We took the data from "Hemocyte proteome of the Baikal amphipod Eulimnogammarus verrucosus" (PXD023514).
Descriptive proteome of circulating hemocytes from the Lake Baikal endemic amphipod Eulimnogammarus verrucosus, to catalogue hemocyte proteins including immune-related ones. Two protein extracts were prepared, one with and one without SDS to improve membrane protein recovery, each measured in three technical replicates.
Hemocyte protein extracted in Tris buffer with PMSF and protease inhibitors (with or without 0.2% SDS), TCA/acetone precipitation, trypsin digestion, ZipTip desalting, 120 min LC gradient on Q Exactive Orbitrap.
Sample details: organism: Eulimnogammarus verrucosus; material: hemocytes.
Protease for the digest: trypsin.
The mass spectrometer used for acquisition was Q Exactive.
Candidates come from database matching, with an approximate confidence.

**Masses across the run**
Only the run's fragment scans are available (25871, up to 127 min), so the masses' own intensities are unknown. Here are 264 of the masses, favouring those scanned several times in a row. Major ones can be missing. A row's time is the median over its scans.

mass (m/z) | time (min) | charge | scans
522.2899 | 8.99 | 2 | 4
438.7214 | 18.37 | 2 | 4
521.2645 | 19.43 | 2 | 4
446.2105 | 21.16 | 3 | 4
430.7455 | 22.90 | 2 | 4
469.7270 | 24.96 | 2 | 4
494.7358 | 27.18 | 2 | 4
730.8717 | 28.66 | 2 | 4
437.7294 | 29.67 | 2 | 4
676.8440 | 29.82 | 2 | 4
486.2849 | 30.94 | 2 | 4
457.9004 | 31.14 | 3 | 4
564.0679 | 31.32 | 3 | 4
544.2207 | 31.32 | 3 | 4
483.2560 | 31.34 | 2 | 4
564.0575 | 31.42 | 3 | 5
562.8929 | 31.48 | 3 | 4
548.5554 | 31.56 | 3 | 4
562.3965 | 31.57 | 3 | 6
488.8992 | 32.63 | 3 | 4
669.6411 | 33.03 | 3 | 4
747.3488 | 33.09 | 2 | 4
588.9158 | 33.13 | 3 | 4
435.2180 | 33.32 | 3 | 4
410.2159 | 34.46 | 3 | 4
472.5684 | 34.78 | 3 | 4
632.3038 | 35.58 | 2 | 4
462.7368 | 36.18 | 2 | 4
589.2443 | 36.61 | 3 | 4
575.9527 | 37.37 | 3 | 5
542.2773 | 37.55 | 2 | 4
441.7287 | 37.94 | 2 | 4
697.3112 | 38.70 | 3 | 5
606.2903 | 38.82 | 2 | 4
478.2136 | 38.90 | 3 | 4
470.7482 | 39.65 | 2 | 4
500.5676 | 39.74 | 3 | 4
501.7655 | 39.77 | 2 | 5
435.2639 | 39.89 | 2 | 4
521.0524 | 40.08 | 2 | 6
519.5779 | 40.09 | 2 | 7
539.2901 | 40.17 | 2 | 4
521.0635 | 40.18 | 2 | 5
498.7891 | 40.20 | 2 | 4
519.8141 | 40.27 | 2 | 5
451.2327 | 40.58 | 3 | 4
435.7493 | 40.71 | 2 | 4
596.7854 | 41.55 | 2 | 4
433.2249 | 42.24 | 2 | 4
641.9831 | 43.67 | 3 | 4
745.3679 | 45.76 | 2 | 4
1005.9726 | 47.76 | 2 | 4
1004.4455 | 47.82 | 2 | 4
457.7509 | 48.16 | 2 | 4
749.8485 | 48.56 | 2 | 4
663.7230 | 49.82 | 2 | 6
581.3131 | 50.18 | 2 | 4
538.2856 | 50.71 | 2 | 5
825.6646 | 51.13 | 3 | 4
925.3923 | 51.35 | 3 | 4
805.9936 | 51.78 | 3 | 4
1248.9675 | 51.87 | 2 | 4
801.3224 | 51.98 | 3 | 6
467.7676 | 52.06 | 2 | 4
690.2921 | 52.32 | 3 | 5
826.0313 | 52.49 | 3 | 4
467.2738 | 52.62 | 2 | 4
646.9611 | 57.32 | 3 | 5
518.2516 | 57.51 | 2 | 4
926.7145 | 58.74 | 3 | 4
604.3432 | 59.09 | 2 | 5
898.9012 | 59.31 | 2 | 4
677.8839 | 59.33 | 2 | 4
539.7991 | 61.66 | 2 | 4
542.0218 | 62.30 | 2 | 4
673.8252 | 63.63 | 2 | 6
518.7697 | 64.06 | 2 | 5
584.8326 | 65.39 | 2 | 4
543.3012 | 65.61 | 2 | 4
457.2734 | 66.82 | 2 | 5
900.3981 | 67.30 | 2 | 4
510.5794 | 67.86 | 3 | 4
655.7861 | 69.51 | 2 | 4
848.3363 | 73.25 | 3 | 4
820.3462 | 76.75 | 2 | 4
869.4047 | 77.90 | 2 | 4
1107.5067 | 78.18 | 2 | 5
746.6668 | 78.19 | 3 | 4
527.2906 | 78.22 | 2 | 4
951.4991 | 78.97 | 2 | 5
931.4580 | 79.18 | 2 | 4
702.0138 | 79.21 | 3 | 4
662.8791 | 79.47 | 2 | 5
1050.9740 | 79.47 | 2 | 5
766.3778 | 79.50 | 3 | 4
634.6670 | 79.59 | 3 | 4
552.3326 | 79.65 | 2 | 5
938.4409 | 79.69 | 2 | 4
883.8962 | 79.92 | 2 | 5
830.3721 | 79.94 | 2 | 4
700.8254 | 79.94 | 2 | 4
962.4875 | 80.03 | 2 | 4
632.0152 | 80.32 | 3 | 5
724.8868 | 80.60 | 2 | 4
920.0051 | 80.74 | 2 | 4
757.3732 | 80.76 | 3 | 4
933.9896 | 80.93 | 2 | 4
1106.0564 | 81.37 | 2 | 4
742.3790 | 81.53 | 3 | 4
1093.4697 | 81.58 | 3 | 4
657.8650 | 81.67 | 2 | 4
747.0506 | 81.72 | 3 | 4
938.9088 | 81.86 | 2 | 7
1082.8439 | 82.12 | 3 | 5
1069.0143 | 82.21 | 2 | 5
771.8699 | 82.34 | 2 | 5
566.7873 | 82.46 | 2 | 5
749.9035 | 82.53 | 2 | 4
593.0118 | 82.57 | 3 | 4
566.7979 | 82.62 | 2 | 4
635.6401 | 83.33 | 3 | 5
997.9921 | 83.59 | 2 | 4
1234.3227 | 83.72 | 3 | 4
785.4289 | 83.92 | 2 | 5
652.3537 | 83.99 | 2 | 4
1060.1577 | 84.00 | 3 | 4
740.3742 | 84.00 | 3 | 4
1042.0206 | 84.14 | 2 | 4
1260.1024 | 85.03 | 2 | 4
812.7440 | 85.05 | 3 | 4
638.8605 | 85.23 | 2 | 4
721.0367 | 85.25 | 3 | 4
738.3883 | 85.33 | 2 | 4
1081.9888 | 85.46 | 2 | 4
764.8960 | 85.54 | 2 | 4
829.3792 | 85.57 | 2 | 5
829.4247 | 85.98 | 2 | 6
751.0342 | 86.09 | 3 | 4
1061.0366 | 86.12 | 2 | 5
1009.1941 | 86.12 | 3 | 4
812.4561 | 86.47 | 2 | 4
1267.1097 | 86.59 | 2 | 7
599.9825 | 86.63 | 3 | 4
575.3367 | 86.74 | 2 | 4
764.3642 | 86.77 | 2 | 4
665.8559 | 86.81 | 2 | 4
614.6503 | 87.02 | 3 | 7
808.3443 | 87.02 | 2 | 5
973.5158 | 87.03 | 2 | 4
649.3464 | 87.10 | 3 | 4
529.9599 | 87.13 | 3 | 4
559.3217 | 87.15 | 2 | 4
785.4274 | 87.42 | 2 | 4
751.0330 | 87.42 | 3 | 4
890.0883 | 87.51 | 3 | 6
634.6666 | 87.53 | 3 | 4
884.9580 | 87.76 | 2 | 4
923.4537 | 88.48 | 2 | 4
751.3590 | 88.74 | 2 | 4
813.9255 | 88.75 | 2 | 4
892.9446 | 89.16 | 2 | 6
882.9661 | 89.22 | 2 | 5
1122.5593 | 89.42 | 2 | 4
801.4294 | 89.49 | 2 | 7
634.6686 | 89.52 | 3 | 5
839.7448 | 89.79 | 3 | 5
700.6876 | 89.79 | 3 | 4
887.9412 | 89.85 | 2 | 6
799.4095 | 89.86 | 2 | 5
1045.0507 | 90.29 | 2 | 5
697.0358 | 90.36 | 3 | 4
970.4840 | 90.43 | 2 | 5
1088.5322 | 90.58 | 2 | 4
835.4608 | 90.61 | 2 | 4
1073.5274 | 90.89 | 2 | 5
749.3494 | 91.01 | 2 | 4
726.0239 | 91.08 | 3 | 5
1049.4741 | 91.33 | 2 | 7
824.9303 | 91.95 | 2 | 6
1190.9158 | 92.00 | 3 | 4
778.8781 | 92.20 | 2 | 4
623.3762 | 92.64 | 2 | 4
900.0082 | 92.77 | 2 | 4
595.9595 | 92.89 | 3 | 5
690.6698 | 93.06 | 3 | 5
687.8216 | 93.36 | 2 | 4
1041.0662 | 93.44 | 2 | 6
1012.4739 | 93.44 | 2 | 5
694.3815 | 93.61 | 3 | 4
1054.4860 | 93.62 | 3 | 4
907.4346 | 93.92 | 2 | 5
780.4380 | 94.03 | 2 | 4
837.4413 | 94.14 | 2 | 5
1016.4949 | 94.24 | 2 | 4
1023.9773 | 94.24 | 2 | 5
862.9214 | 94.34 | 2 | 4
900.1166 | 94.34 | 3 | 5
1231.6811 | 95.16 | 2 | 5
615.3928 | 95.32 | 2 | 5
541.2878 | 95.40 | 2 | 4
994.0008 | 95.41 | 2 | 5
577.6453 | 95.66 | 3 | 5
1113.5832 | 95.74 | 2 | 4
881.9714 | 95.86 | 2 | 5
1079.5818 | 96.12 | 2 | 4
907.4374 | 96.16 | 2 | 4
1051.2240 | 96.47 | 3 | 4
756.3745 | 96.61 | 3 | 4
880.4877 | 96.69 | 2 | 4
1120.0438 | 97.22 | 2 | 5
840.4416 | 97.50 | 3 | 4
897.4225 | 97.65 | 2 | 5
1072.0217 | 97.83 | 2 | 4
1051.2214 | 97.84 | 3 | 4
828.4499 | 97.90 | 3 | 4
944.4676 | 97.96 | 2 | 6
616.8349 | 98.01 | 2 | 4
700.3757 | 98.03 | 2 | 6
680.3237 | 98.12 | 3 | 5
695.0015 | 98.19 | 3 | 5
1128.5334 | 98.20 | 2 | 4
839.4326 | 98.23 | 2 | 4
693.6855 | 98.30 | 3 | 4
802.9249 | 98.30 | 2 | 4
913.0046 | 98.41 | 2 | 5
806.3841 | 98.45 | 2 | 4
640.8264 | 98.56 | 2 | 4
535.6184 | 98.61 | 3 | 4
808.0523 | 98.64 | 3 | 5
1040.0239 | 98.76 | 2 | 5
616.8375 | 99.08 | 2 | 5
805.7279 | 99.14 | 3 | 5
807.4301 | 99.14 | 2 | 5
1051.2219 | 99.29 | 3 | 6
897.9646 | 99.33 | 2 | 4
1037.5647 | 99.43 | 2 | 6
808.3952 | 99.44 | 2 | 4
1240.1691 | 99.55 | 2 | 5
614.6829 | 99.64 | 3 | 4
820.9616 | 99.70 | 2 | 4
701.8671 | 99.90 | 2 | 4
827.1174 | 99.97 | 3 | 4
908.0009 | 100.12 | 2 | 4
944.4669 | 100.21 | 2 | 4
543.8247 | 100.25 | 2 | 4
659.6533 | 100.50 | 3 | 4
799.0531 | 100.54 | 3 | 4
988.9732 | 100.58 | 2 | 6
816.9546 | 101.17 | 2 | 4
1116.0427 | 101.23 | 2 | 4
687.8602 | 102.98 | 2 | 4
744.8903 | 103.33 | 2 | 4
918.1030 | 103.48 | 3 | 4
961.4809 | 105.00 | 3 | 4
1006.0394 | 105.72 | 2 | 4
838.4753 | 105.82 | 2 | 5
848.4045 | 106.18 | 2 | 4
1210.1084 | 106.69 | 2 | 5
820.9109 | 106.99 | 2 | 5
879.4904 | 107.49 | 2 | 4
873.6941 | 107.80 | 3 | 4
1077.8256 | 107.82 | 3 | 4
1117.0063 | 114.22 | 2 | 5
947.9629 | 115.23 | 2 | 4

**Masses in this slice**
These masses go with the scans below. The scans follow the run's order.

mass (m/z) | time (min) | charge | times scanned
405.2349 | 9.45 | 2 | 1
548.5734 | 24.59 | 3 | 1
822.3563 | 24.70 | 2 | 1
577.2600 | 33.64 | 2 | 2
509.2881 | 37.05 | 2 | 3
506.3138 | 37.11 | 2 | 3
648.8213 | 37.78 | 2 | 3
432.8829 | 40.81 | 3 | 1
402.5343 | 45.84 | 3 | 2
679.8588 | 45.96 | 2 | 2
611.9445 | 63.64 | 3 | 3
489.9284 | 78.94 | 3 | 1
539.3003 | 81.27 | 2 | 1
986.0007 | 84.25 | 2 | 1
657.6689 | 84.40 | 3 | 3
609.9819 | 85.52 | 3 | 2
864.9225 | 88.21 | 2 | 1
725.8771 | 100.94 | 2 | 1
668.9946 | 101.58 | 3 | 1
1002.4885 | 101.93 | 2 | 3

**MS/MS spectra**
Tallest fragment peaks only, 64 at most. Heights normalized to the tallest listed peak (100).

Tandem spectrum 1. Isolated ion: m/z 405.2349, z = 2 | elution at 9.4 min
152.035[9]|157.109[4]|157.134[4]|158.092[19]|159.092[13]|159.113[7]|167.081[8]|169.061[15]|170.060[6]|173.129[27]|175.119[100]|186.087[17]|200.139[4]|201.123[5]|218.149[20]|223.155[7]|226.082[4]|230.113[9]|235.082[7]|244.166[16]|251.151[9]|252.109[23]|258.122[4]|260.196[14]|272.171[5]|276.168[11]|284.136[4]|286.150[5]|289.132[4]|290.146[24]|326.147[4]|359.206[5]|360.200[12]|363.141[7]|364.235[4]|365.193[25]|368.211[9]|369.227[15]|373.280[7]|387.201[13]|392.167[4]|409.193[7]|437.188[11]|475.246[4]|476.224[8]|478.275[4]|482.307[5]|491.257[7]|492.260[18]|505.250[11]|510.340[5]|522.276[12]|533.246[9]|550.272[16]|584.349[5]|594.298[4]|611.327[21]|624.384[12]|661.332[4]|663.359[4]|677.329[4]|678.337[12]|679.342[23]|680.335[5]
Putative IDs:
* GQNHLIK, probability 95%
Assignments: 158.092 = a2, 169.061 = b2-17, 186.087 = b2, 260.196 = y2, 368.211 = y6-17(2+), 373.280 = y3, 409.193 = a4, 437.188 = b4, 510.340 = y4, 522.276 = a5, 533.246 = b5-17, 550.272 = b5, 624.384 = y5, 663.359 = b6

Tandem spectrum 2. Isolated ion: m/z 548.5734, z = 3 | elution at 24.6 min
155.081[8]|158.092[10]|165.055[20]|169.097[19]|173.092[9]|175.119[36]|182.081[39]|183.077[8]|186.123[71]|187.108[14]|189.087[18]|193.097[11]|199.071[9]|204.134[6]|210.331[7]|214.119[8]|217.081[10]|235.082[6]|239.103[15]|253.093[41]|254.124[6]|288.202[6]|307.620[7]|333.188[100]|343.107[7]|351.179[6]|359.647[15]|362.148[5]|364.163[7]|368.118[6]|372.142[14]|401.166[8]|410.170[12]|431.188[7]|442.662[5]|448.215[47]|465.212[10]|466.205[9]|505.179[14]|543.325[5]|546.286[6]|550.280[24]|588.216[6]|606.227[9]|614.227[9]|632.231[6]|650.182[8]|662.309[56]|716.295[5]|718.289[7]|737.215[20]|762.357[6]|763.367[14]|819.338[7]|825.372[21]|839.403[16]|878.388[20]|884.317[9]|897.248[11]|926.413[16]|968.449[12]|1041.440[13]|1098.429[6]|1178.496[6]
Putative IDs:
* NVHDHDTYDVDGTR, probability 99%
Assignments: 158.092 = y1-17, 175.119 = y1, 186.123 = a2, 189.087 = DT-28 internal, 199.071 = DT-18 internal, 214.119 = b2, 217.081 = DT internal, 253.093 = HD internal, 333.188 = y3, 351.179 = b3, 359.647 = b6(2+), 368.118 = DHD internal, 401.166 = b7-18(2+), 410.170 = b7(2+), 431.188 = y4-17, 448.215 = y4, 466.205 = b4, 505.179 = HDHD internal, 662.309 = y6, 718.289 = b6, 819.338 = b7, 825.372 = y7, 926.413 = y8, 1041.440 = y9, 1178.496 = y10

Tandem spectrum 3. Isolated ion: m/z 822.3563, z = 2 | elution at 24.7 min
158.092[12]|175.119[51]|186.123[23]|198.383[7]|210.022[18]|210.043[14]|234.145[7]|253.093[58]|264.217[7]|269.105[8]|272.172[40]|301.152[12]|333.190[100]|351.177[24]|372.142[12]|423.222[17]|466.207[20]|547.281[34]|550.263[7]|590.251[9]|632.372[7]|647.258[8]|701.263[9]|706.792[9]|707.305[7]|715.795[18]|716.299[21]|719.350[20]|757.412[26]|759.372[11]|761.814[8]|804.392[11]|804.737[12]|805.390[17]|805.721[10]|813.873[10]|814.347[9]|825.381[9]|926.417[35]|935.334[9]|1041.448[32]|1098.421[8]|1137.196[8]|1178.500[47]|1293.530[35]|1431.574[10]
The same neutral mass as scan 2, in a different charge state and at about the same time. Shared peaks include scan 2's b3, b4, y1, y3, y7, y8, y9 and y10.
Putative IDs:
* NVHDHDTYDVDGTR, probability 99%
Assignments: 158.092 = y1-17, 175.119 = y1, 186.123 = a2, 253.093 = HD internal, 333.190 = y3, 351.177 = b3, 466.207 = b4, 547.281 = y5, 647.258 = y11(2+), 701.263 = b6-17, 706.792 = y12-18(2+), 715.795 = y12(2+), 716.299 = y12(2+)+i, 825.381 = y7, 926.417 = y8, 1041.448 = y9, 1178.500 = y10, 1293.530 = y11

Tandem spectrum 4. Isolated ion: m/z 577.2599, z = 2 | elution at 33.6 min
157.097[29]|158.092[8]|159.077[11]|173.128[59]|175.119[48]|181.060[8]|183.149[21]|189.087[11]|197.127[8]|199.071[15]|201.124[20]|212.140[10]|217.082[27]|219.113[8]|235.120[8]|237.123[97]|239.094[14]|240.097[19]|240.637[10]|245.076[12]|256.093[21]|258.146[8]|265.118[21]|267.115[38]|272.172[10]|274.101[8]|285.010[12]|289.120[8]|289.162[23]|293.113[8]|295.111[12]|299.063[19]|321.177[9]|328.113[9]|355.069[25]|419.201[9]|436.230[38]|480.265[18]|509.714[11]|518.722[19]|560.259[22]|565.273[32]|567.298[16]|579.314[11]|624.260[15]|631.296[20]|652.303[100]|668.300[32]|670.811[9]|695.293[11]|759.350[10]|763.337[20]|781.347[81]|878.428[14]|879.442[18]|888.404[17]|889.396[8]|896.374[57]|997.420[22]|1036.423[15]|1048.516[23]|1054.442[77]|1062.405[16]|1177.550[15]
Putative IDs:
* VGTDESEFNR, probability 99%
Assignments: 157.097 = b2, 158.092 = y1-17, 159.077 = GT internal, 175.119 = y1, 189.087 = TD-28 internal, 199.071 = TD-18 internal, 217.082 = TD internal, 245.076 = DE internal, 256.093 = GTD-18 internal, 258.146 = b3, 274.101 = GTD internal, 289.162 = y2, 419.201 = y3-17, 436.230 = y3, 518.722 = y9-18(2+), 565.273 = y4, 652.303 = y5, 763.337 = y6-18, 781.347 = y6, 896.374 = y7, 997.420 = y8, 1036.423 = y9-18, 1054.442 = y9

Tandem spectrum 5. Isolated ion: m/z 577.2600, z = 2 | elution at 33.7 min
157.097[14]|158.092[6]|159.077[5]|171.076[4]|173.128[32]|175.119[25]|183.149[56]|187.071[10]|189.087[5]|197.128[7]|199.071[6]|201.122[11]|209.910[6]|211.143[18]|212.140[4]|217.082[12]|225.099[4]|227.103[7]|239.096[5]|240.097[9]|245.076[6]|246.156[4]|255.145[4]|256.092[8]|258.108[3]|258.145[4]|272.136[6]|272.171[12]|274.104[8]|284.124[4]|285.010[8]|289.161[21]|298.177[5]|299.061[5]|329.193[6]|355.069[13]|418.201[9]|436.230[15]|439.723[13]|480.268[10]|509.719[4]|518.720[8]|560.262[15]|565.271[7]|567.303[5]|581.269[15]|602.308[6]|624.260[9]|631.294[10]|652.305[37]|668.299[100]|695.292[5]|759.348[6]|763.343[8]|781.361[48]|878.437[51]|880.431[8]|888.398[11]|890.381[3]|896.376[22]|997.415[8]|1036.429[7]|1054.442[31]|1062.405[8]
The same precursor as scan 4 and at about the same time. Shared peaks include that scan's y1, y2, y3, y4, y5, y7, y8 and y9.
Putative IDs:
* VGTDESEFNR, probability 99%
Assignments: 157.097 = b2, 158.092 = y1-17, 175.119 = y1, 256.092 = GTD-18 internal, 258.145 = b3, 272.136 = y2-17, 274.104 = GTD internal, 289.161 = y2, 436.230 = y3, 518.720 = y9-18(2+), 565.271 = y4, 652.305 = y5, 763.343 = y6-18, 896.376 = y7, 997.415 = y8, 1036.429 = y9-18, 1054.442 = y9

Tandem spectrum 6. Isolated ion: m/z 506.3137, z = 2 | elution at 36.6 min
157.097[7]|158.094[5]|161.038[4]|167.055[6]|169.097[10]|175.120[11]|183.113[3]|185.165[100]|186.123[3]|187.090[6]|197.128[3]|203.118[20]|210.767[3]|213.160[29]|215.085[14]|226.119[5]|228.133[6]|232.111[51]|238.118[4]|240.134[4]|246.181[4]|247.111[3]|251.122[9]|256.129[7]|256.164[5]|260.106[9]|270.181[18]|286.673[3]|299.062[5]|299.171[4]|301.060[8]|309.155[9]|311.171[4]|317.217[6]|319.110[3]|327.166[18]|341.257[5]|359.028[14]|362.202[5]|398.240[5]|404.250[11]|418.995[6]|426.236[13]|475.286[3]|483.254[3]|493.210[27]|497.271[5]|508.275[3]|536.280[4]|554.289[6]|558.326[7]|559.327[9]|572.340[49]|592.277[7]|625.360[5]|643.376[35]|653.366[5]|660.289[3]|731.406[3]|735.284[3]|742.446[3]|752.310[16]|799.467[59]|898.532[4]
Putative IDs: none found

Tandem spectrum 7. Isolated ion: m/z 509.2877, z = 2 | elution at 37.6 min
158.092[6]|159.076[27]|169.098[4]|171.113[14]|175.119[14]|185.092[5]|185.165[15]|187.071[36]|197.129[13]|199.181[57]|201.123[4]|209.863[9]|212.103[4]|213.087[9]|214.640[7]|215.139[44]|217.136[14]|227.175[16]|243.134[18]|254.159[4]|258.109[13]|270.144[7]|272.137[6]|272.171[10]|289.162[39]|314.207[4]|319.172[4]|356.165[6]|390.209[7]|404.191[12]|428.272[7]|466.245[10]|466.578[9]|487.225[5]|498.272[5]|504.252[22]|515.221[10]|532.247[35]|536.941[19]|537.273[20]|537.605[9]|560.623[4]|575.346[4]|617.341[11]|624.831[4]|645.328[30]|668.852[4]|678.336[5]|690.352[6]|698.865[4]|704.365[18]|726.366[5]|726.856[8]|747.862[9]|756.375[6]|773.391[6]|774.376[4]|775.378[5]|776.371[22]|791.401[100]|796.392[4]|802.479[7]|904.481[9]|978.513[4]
Putative IDs:
* LLSSINASGR, probability 99%
Assignments: 158.092 = y1-17, 175.119 = y1, 199.181 = a2, 227.175 = b2, 314.207 = b3, 319.172 = y3, 390.209 = y4, 487.225 = y5-17, 504.252 = y5, 617.341 = y6, 704.365 = y7, 773.391 = y8-18, 774.376 = y8-17, 791.401 = y8, 904.481 = y9

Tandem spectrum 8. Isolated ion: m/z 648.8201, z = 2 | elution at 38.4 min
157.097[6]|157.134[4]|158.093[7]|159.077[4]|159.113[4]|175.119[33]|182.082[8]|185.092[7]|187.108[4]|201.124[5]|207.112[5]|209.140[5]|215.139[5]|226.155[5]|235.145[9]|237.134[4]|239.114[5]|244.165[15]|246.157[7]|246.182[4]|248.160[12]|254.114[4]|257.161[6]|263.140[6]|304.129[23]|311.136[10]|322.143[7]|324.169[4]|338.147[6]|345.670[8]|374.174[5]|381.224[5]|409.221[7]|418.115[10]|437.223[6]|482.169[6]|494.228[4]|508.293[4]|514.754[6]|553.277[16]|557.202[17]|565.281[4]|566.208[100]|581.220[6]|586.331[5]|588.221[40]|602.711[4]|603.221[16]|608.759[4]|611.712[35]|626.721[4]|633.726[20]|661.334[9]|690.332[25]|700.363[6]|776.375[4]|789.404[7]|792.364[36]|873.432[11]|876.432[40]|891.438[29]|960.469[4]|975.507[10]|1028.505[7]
Putative IDs:
* GTYVSVHSSGFR, probability 99%
Assignments: 158.093 = y1-17, 159.077 = b2, 175.119 = y1, 304.129 = b3-18, 322.143 = b3, 324.169 = SVH internal, 345.670 = y6(2+), 553.277 = y5, 690.332 = y6, 789.404 = y7, 876.432 = y8, 975.507 = y9

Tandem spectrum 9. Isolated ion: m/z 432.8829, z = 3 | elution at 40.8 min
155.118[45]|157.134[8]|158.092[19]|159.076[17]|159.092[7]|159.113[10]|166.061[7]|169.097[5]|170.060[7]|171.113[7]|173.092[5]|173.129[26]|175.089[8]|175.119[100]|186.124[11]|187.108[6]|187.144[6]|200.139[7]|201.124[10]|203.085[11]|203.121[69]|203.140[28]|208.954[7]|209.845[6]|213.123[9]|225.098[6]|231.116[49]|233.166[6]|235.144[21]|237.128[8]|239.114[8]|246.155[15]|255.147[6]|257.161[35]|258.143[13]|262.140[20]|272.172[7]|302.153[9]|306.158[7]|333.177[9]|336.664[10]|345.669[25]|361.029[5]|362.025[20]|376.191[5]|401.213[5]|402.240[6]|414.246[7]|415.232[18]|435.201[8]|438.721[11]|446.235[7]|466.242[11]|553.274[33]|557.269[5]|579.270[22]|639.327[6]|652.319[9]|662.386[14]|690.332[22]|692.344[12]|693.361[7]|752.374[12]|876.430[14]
Same neutral mass as scan 8, in a different charge state, but 2 min later. Shared peaks include scan 8's b2, y1, y5, y6, y6(2+) and y8.
Putative IDs:
* GTYVSVHSSGFR, probability 99%
Assignments: 158.092 = y1-17, 159.076 = b2, 175.119 = y1, 336.664 = y6-18(2+), 345.669 = y6(2+), 438.721 = y8(2+), 466.242 = y4, 553.274 = y5, 690.332 = y6, 876.430 = y8

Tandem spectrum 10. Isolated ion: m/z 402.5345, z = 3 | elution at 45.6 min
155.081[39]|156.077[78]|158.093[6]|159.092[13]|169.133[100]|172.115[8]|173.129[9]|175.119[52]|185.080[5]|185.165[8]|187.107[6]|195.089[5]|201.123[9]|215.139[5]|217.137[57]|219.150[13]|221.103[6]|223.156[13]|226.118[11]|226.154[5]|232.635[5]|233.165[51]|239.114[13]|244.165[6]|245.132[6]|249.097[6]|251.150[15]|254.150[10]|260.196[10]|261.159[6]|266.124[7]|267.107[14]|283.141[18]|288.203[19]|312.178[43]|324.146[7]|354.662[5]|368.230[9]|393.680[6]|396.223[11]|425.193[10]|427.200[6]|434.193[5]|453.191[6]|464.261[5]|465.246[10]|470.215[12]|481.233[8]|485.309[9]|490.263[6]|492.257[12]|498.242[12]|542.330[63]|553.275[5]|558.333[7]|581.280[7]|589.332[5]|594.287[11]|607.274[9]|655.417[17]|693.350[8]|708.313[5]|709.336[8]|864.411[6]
Putative IDs:
* IMPGVTHWQH, probability 99%
Assignments: 156.077 = y1, 159.092 = Imm-W, 217.137 = a2, 245.132 = b2, 254.150 = PGV internal, 266.124 = y2-18, 267.107 = y2-17, 354.662 = y5(2+), 425.193 = THW internal, 453.191 = y3-17, 470.215 = y3, 481.233 = y8(2+), 492.257 = PGVTH internal, 607.274 = y4, 708.313 = y5, 864.411 = y7

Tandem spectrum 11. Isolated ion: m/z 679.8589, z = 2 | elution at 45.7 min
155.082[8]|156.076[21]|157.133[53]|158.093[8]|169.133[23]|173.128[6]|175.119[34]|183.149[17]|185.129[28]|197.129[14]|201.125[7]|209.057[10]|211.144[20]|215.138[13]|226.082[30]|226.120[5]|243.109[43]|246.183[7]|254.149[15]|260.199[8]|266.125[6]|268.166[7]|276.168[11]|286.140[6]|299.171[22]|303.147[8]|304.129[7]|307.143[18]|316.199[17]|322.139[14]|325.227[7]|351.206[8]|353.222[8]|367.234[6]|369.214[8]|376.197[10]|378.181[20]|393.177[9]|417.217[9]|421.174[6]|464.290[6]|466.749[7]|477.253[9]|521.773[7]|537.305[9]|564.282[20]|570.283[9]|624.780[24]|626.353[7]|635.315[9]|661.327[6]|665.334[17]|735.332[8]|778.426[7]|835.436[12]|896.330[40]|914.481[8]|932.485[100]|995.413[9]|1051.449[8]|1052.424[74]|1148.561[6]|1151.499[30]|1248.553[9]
Putative IDs:
* AINQPGLTSVAC[Carbamidomethyl]K, probability 99%
Assignments: 157.133 = a2, 185.129 = b2, 268.166 = PGL internal, 299.171 = b3, 307.143 = y2, 369.214 = PGLT internal, 378.181 = y3, 466.749 = y9(2+), 477.253 = y4, 521.773 = y10-18(2+), 564.282 = y5, 665.334 = y6, 778.426 = y7, 835.436 = y8, 914.481 = y9-18, 932.485 = y9

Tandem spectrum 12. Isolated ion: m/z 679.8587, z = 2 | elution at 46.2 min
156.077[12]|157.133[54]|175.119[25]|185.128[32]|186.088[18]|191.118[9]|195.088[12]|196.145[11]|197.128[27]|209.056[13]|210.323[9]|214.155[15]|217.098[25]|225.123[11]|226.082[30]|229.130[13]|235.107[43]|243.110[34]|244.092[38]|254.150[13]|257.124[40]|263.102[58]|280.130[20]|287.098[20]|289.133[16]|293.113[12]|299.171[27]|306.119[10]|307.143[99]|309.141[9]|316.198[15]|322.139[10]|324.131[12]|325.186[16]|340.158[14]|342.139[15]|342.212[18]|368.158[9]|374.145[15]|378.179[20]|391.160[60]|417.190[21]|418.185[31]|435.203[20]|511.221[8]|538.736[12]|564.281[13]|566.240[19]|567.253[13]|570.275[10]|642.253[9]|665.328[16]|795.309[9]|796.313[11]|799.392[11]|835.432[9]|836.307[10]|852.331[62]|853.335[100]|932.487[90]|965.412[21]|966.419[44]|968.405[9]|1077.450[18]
Same precursor as scan 11. Shared peaks include scan 11's b2, b3, y2, y3, y5, y6, y8 and y9.
Putative IDs:
* AINQPGLTSVAC[Carbamidomethyl]K, probability 99%
Assignments: 157.133 = a2, 185.128 = b2, 289.133 = y2-18, 299.171 = b3, 307.143 = y2, 340.158 = NQP internal, 378.179 = y3, 564.281 = y5, 665.328 = y6, 835.432 = y8, 932.487 = y9

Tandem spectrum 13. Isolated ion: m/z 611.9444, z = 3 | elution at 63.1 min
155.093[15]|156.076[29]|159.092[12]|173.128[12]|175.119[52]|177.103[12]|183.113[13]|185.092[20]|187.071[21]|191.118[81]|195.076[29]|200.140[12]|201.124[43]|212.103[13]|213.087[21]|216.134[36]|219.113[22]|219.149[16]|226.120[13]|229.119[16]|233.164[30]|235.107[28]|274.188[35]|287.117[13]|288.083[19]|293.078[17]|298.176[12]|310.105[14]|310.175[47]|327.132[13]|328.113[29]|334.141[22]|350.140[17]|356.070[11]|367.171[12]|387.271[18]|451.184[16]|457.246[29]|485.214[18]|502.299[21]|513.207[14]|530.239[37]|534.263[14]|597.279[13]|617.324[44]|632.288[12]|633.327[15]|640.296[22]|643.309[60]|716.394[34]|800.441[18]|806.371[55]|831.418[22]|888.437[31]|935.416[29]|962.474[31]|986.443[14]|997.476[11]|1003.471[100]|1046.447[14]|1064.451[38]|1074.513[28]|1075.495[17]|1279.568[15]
Putative IDs:
* NPDDISKEEYGEFYK, probability 99%
Assignments: 195.076 = b2-17, 212.103 = b2, 310.105 = b3-17, 310.175 = y2, 327.132 = b3, 328.113 = PDD internal, 334.141 = GEF internal, 457.246 = y3, 640.296 = y10(2+), 643.309 = y5, 806.371 = y6, 935.416 = y7, 1046.447 = y8-18, 1064.451 = y8, 1279.568 = y10

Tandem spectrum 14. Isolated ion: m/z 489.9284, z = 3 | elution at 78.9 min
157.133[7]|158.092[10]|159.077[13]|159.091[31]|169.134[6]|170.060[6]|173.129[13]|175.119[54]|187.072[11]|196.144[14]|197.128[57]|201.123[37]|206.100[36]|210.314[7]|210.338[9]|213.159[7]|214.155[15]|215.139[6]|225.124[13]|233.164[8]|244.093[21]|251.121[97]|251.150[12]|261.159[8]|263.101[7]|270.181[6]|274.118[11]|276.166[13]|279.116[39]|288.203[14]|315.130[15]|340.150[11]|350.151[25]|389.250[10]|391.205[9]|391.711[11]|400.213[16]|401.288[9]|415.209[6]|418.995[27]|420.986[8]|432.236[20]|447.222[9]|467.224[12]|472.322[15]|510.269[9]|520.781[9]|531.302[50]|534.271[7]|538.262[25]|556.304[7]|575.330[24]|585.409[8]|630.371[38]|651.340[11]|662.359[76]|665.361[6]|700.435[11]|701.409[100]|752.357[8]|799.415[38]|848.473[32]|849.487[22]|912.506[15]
Putative IDs:
* QLDAGALHSWLTR, probability 99%
Assignments: 158.092 = y1-17, 159.091 = Imm-W, 175.119 = y1, 214.155 = a2, 225.124 = b2-17, 244.093 = DAG internal, 276.166 = y2, 315.130 = DAGA internal, 340.150 = b3-17, 389.250 = y3, 391.205 = y6-18(2+), 400.213 = y6(2+), 447.222 = b9(2+), 467.224 = b5-18, 520.781 = y9(2+), 538.262 = b6-18, 556.304 = y10(2+), 575.330 = y4, 651.340 = b7-18, 662.359 = y5, 799.415 = y6, 912.506 = y7

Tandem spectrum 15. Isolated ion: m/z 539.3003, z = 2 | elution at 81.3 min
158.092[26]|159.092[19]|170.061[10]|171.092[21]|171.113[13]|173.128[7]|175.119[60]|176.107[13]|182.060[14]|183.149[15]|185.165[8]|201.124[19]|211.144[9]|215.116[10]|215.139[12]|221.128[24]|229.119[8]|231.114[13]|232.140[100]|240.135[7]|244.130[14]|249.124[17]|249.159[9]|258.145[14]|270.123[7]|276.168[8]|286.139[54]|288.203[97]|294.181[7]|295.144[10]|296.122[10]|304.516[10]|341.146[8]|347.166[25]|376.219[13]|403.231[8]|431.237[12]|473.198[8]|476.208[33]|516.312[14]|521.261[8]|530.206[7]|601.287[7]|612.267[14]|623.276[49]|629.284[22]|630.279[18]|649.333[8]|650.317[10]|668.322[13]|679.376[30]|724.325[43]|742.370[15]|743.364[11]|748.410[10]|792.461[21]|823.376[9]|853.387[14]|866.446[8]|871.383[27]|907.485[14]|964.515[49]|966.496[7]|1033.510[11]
Putative IDs:
* IGDLYIDLR, probability 99%
Assignments: 158.092 = y1-17, 171.113 = b2, 175.119 = y1, 258.145 = a3, 286.139 = b3, 288.203 = y2, 403.231 = y3, 516.312 = y4, 679.376 = y5, 792.461 = y6, 907.485 = y7, 964.515 = y8

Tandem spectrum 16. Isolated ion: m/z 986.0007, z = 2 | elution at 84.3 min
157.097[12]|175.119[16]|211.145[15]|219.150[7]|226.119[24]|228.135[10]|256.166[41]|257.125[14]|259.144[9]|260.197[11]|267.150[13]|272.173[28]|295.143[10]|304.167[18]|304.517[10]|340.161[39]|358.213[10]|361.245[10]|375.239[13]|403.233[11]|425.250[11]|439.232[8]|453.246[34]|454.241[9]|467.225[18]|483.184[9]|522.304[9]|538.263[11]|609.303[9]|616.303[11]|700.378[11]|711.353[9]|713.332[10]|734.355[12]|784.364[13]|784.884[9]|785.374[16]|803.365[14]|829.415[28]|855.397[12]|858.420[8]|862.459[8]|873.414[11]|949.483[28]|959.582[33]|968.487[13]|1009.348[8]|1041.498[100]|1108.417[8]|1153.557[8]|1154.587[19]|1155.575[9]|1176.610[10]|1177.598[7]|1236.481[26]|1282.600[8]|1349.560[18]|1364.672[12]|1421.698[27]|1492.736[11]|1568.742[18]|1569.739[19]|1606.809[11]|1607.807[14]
Putative IDs:
* VGVFFGGMNISKDEETLK, probability 99%
Assignments: 157.097 = b2, 256.166 = b3, 260.197 = y2, 304.167 = GVF internal, 361.245 = y3, 375.239 = a4, 403.233 = b4, 711.353 = y13(2+), 734.355 = y6, 784.884 = y14(2+), 858.420 = y15(2+), 862.459 = y7, 949.483 = y8, 1176.610 = y10, 1364.672 = y12, 1421.698 = y13, 1568.742 = y14, 1569.739 = y14+i

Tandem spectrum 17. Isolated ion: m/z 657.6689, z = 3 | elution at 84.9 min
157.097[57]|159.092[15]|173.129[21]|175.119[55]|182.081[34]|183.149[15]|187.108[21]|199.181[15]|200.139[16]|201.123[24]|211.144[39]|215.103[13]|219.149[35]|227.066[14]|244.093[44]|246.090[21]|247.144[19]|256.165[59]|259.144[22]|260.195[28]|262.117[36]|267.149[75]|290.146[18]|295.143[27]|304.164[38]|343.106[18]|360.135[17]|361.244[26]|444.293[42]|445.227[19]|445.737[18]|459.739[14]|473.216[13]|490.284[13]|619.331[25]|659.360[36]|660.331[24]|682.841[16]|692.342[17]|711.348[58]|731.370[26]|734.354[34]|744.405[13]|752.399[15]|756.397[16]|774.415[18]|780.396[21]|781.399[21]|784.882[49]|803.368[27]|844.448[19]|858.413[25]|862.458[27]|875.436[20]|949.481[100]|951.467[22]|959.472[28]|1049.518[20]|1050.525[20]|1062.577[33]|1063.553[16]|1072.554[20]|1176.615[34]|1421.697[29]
The same neutral mass as scan 16, in a different charge state. The peaks in common include scan 16's y6, y7, y8, y10, y13, y13(2+), y14(2+) and y15(2+).
Putative IDs:
* VGVFFGGMNISKDEETLK, probability 99%
Assignments: 157.097 = b2, 246.090 = GGM internal, 256.165 = b3, 260.195 = y2, 262.117 = FGG internal, 304.164 = GVF internal, 360.135 = GGMN internal, 361.244 = y3, 490.284 = y4, 619.331 = y5, 682.841 = y12(2+), 711.348 = y13(2+), 734.354 = y6, 784.882 = y14(2+), 844.448 = y7-18, 858.413 = y15(2+), 862.458 = y7, 949.481 = y8, 1062.577 = y9, 1176.615 = y10, 1421.697 = y13

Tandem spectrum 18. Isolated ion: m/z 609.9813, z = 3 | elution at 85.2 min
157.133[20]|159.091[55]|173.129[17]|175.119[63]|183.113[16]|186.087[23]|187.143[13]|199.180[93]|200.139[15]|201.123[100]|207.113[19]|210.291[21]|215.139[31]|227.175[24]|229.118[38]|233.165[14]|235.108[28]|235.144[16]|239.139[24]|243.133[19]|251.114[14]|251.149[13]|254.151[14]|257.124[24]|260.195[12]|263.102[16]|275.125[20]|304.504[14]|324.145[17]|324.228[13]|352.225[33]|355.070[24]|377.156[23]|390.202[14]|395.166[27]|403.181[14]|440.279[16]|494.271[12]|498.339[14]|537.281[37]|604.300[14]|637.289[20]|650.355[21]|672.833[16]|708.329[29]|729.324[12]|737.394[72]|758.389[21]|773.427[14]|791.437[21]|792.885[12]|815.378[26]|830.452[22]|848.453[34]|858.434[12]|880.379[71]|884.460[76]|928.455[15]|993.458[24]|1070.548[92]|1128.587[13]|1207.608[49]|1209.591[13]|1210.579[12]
Putative IDs:
* LLEQHHWFSLFNTR, probability 99%
Assignments: 159.091 = Imm-W, 175.119 = y1, 199.180 = a2, 227.175 = b2, 377.156 = EQH-18 internal, 390.202 = y3, 395.166 = EQH internal, 403.181 = QHH internal, 537.281 = y4, 604.300 = y9(2+), 650.355 = y5, 672.833 = y10(2+), 737.394 = y6, 758.389 = b6, 792.885 = y12-17(2+), 884.460 = y7, 1070.548 = y8, 1207.608 = y9

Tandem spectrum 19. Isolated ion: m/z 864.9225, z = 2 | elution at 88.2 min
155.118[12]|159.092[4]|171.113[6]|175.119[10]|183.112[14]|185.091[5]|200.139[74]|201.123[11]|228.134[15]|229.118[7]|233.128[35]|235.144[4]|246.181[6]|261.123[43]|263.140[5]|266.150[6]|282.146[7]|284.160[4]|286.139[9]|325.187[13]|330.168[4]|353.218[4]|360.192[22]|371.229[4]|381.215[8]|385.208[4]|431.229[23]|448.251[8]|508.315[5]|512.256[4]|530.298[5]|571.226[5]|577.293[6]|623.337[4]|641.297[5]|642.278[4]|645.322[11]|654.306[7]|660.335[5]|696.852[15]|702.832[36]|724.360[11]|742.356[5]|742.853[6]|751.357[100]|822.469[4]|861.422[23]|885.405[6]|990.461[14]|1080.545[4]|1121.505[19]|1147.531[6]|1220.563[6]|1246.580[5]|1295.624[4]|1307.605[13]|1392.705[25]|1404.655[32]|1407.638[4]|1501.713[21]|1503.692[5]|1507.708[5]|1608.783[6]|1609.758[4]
Putative IDs:
* NLPPSVMEHFETATR, probability 99%
Assignments: 175.119 = y1, 185.091 = PS internal, 200.139 = a2, 228.134 = b2, 266.150 = PSV-18 internal, 282.146 = PPS internal, 284.160 = PSV internal, 325.187 = b3, 381.215 = PPSV internal, 431.229 = y4-17, 448.251 = y4, 512.256 = PPSVM internal, 577.293 = y5, 641.297 = b11(2+), 654.306 = y11(2+), 702.832 = y12(2+), 724.360 = y6, 742.356 = y13-18(2+), 742.853 = y13-18(2+)+i, 751.357 = y13(2+), 861.422 = y7, 990.461 = y8, 1121.505 = y9, 1220.563 = y10, 1307.605 = y11, 1404.655 = y12, 1501.713 = y13

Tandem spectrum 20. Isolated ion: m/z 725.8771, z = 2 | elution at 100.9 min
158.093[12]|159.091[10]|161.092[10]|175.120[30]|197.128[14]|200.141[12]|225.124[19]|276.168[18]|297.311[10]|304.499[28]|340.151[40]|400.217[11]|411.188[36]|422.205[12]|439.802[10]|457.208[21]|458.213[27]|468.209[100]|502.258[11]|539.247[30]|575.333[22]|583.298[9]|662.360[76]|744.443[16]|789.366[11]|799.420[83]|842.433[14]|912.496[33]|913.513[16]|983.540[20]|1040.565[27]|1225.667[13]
Compared with scan 14, the neutral mass is about 17.02 Da lighter. Recurring here: scan 14's y1, y2, y4, y5, y6, y6(2+) and y7.
Putative IDs:
* [Gln->pyro-Glu]-QLDAGALHSWLTR, probability 99%
Assignments: 158.093 = y1-17, 159.091 = Imm-W, 175.120 = y1, 197.128 = a2, 225.124 = b2, 276.168 = y2, 340.151 = b3, 400.217 = y6(2+), 411.188 = b4, 468.209 = b5, 539.247 = b6, 575.333 = y4, 662.360 = y5, 799.420 = y6, 912.496 = y7, 983.540 = y8, 1040.565 = y9

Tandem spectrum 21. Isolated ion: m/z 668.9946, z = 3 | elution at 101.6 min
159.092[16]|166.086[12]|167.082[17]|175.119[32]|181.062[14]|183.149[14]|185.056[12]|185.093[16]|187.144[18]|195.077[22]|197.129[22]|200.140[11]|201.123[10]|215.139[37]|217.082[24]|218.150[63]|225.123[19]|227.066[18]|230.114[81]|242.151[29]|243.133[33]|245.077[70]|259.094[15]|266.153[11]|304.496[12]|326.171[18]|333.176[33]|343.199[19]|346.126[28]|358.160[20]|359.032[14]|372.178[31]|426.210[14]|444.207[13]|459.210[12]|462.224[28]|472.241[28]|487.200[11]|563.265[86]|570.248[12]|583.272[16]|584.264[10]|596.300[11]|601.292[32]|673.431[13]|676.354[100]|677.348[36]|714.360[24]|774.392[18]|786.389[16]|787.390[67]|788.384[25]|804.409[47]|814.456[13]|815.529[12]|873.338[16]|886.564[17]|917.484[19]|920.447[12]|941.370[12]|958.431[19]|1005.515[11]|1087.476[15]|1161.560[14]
Putative IDs:
* TQIEELEDELQLTEDAK via the M+1 peak, probability 99%
Assignments: 187.144 = LT-28 internal, 197.129 = LT-18 internal, 200.140 = y2-18, 201.123 = y2-17, 215.139 = LT internal, 217.082 = ED-28 internal, 218.150 = y2, 225.123 = IE-18 internal, 227.066 = ED-18 internal, 230.114 = b2, 242.151 = QI internal, 243.133 = IE internal, 245.077 = ED internal, 259.094 = EE internal, 326.171 = b3-17, 333.176 = y3, 343.199 = b3, 346.126 = TED internal, 358.160 = LED internal, 372.178 = IEE internal, 444.207 = y4-18, 459.210 = LTED internal, 462.224 = y4, 472.241 = b4, 487.200 = ELED internal, 563.265 = y5, 583.272 = b5-18, 584.264 = b5-17, 601.292 = b5, 676.354 = y6, 714.360 = b6, 786.389 = y7-18, 787.390 = y7-17, 804.409 = y7, 917.484 = y8, 958.431 = b8, 1087.476 = b9, 1161.560 = y10

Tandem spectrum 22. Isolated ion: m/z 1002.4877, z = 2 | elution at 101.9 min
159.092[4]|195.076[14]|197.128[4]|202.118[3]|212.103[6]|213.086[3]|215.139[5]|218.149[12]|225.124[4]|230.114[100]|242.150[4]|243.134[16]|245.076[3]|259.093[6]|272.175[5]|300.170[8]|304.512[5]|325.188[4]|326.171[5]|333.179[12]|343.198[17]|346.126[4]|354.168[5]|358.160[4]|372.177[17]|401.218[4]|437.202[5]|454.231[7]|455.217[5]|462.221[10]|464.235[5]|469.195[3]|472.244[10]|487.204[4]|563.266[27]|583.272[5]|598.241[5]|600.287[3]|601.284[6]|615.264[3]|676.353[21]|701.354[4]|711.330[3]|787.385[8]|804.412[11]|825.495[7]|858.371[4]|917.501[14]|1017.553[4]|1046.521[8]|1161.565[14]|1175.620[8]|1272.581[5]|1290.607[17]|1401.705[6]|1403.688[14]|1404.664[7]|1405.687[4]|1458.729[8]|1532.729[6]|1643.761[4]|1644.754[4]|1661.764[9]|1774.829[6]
Putative IDs:
* TQIEELEDELQLTEDAK, probability 99%
Assignments: 197.128 = LT-18 internal, 202.118 = a2, 212.103 = b2-18, 213.086 = b2-17, 215.139 = LT internal, 218.149 = y2, 225.124 = IE-18 internal, 230.114 = b2, 242.150 = QI internal, 243.134 = IE internal, 245.076 = ED internal, 259.093 = EE internal, 325.188 = b3-18, 326.171 = b3-17, 333.179 = y3, 343.198 = b3, 346.126 = TED internal, 354.168 = IEE-18 internal, 358.160 = LED internal, 372.177 = IEE internal, 454.231 = b4-18, 455.217 = b4-17, 462.221 = y4, 472.244 = b4, 487.204 = ELED internal, 563.266 = y5, 583.272 = b5-18, 601.284 = b5, 676.353 = y6, 787.385 = y7-17, 804.412 = y7, 917.501 = y8, 1046.521 = y9, 1161.565 = y10, 1272.581 = y11-18, 1290.607 = y11, 1403.688 = y12, 1532.729 = y13, 1643.761 = y14-18, 1644.754 = y14-17, 1661.764 = y14, 1774.829 = y15

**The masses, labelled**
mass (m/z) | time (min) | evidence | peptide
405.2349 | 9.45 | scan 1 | GQNHLIK
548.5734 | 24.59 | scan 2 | NVHDHDTYDVDGTR
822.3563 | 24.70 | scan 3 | NVHDHDTYDVDGTR
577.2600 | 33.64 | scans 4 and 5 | VGTDESEFNR
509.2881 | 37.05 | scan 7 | LLSSINASGR
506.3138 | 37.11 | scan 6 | unknown
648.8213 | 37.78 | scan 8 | GTYVSVHSSGFR
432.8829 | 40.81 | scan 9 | GTYVSVHSSGFR
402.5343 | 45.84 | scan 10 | IMPGVTHWQH
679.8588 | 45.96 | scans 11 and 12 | AINQPGLTSVAC[Carbamidomethyl]K
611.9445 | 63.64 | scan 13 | NPDDISKEEYGEFYK
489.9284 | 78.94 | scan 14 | QLDAGALHSWLTR
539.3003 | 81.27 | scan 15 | IGDLYIDLR
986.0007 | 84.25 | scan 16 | VGVFFGGMNISKDEETLK
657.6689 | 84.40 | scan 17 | VGVFFGGMNISKDEETLK
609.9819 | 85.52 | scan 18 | LLEQHHWFSLFNTR
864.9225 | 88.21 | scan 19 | NLPPSVMEHFETATR
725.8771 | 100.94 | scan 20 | [Gln->pyro-Glu]-QLDAGALHSWLTR
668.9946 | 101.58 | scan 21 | TQIEELEDELQLTEDAK via the M+1 peak
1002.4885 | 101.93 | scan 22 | TQIEELEDELQLTEDAK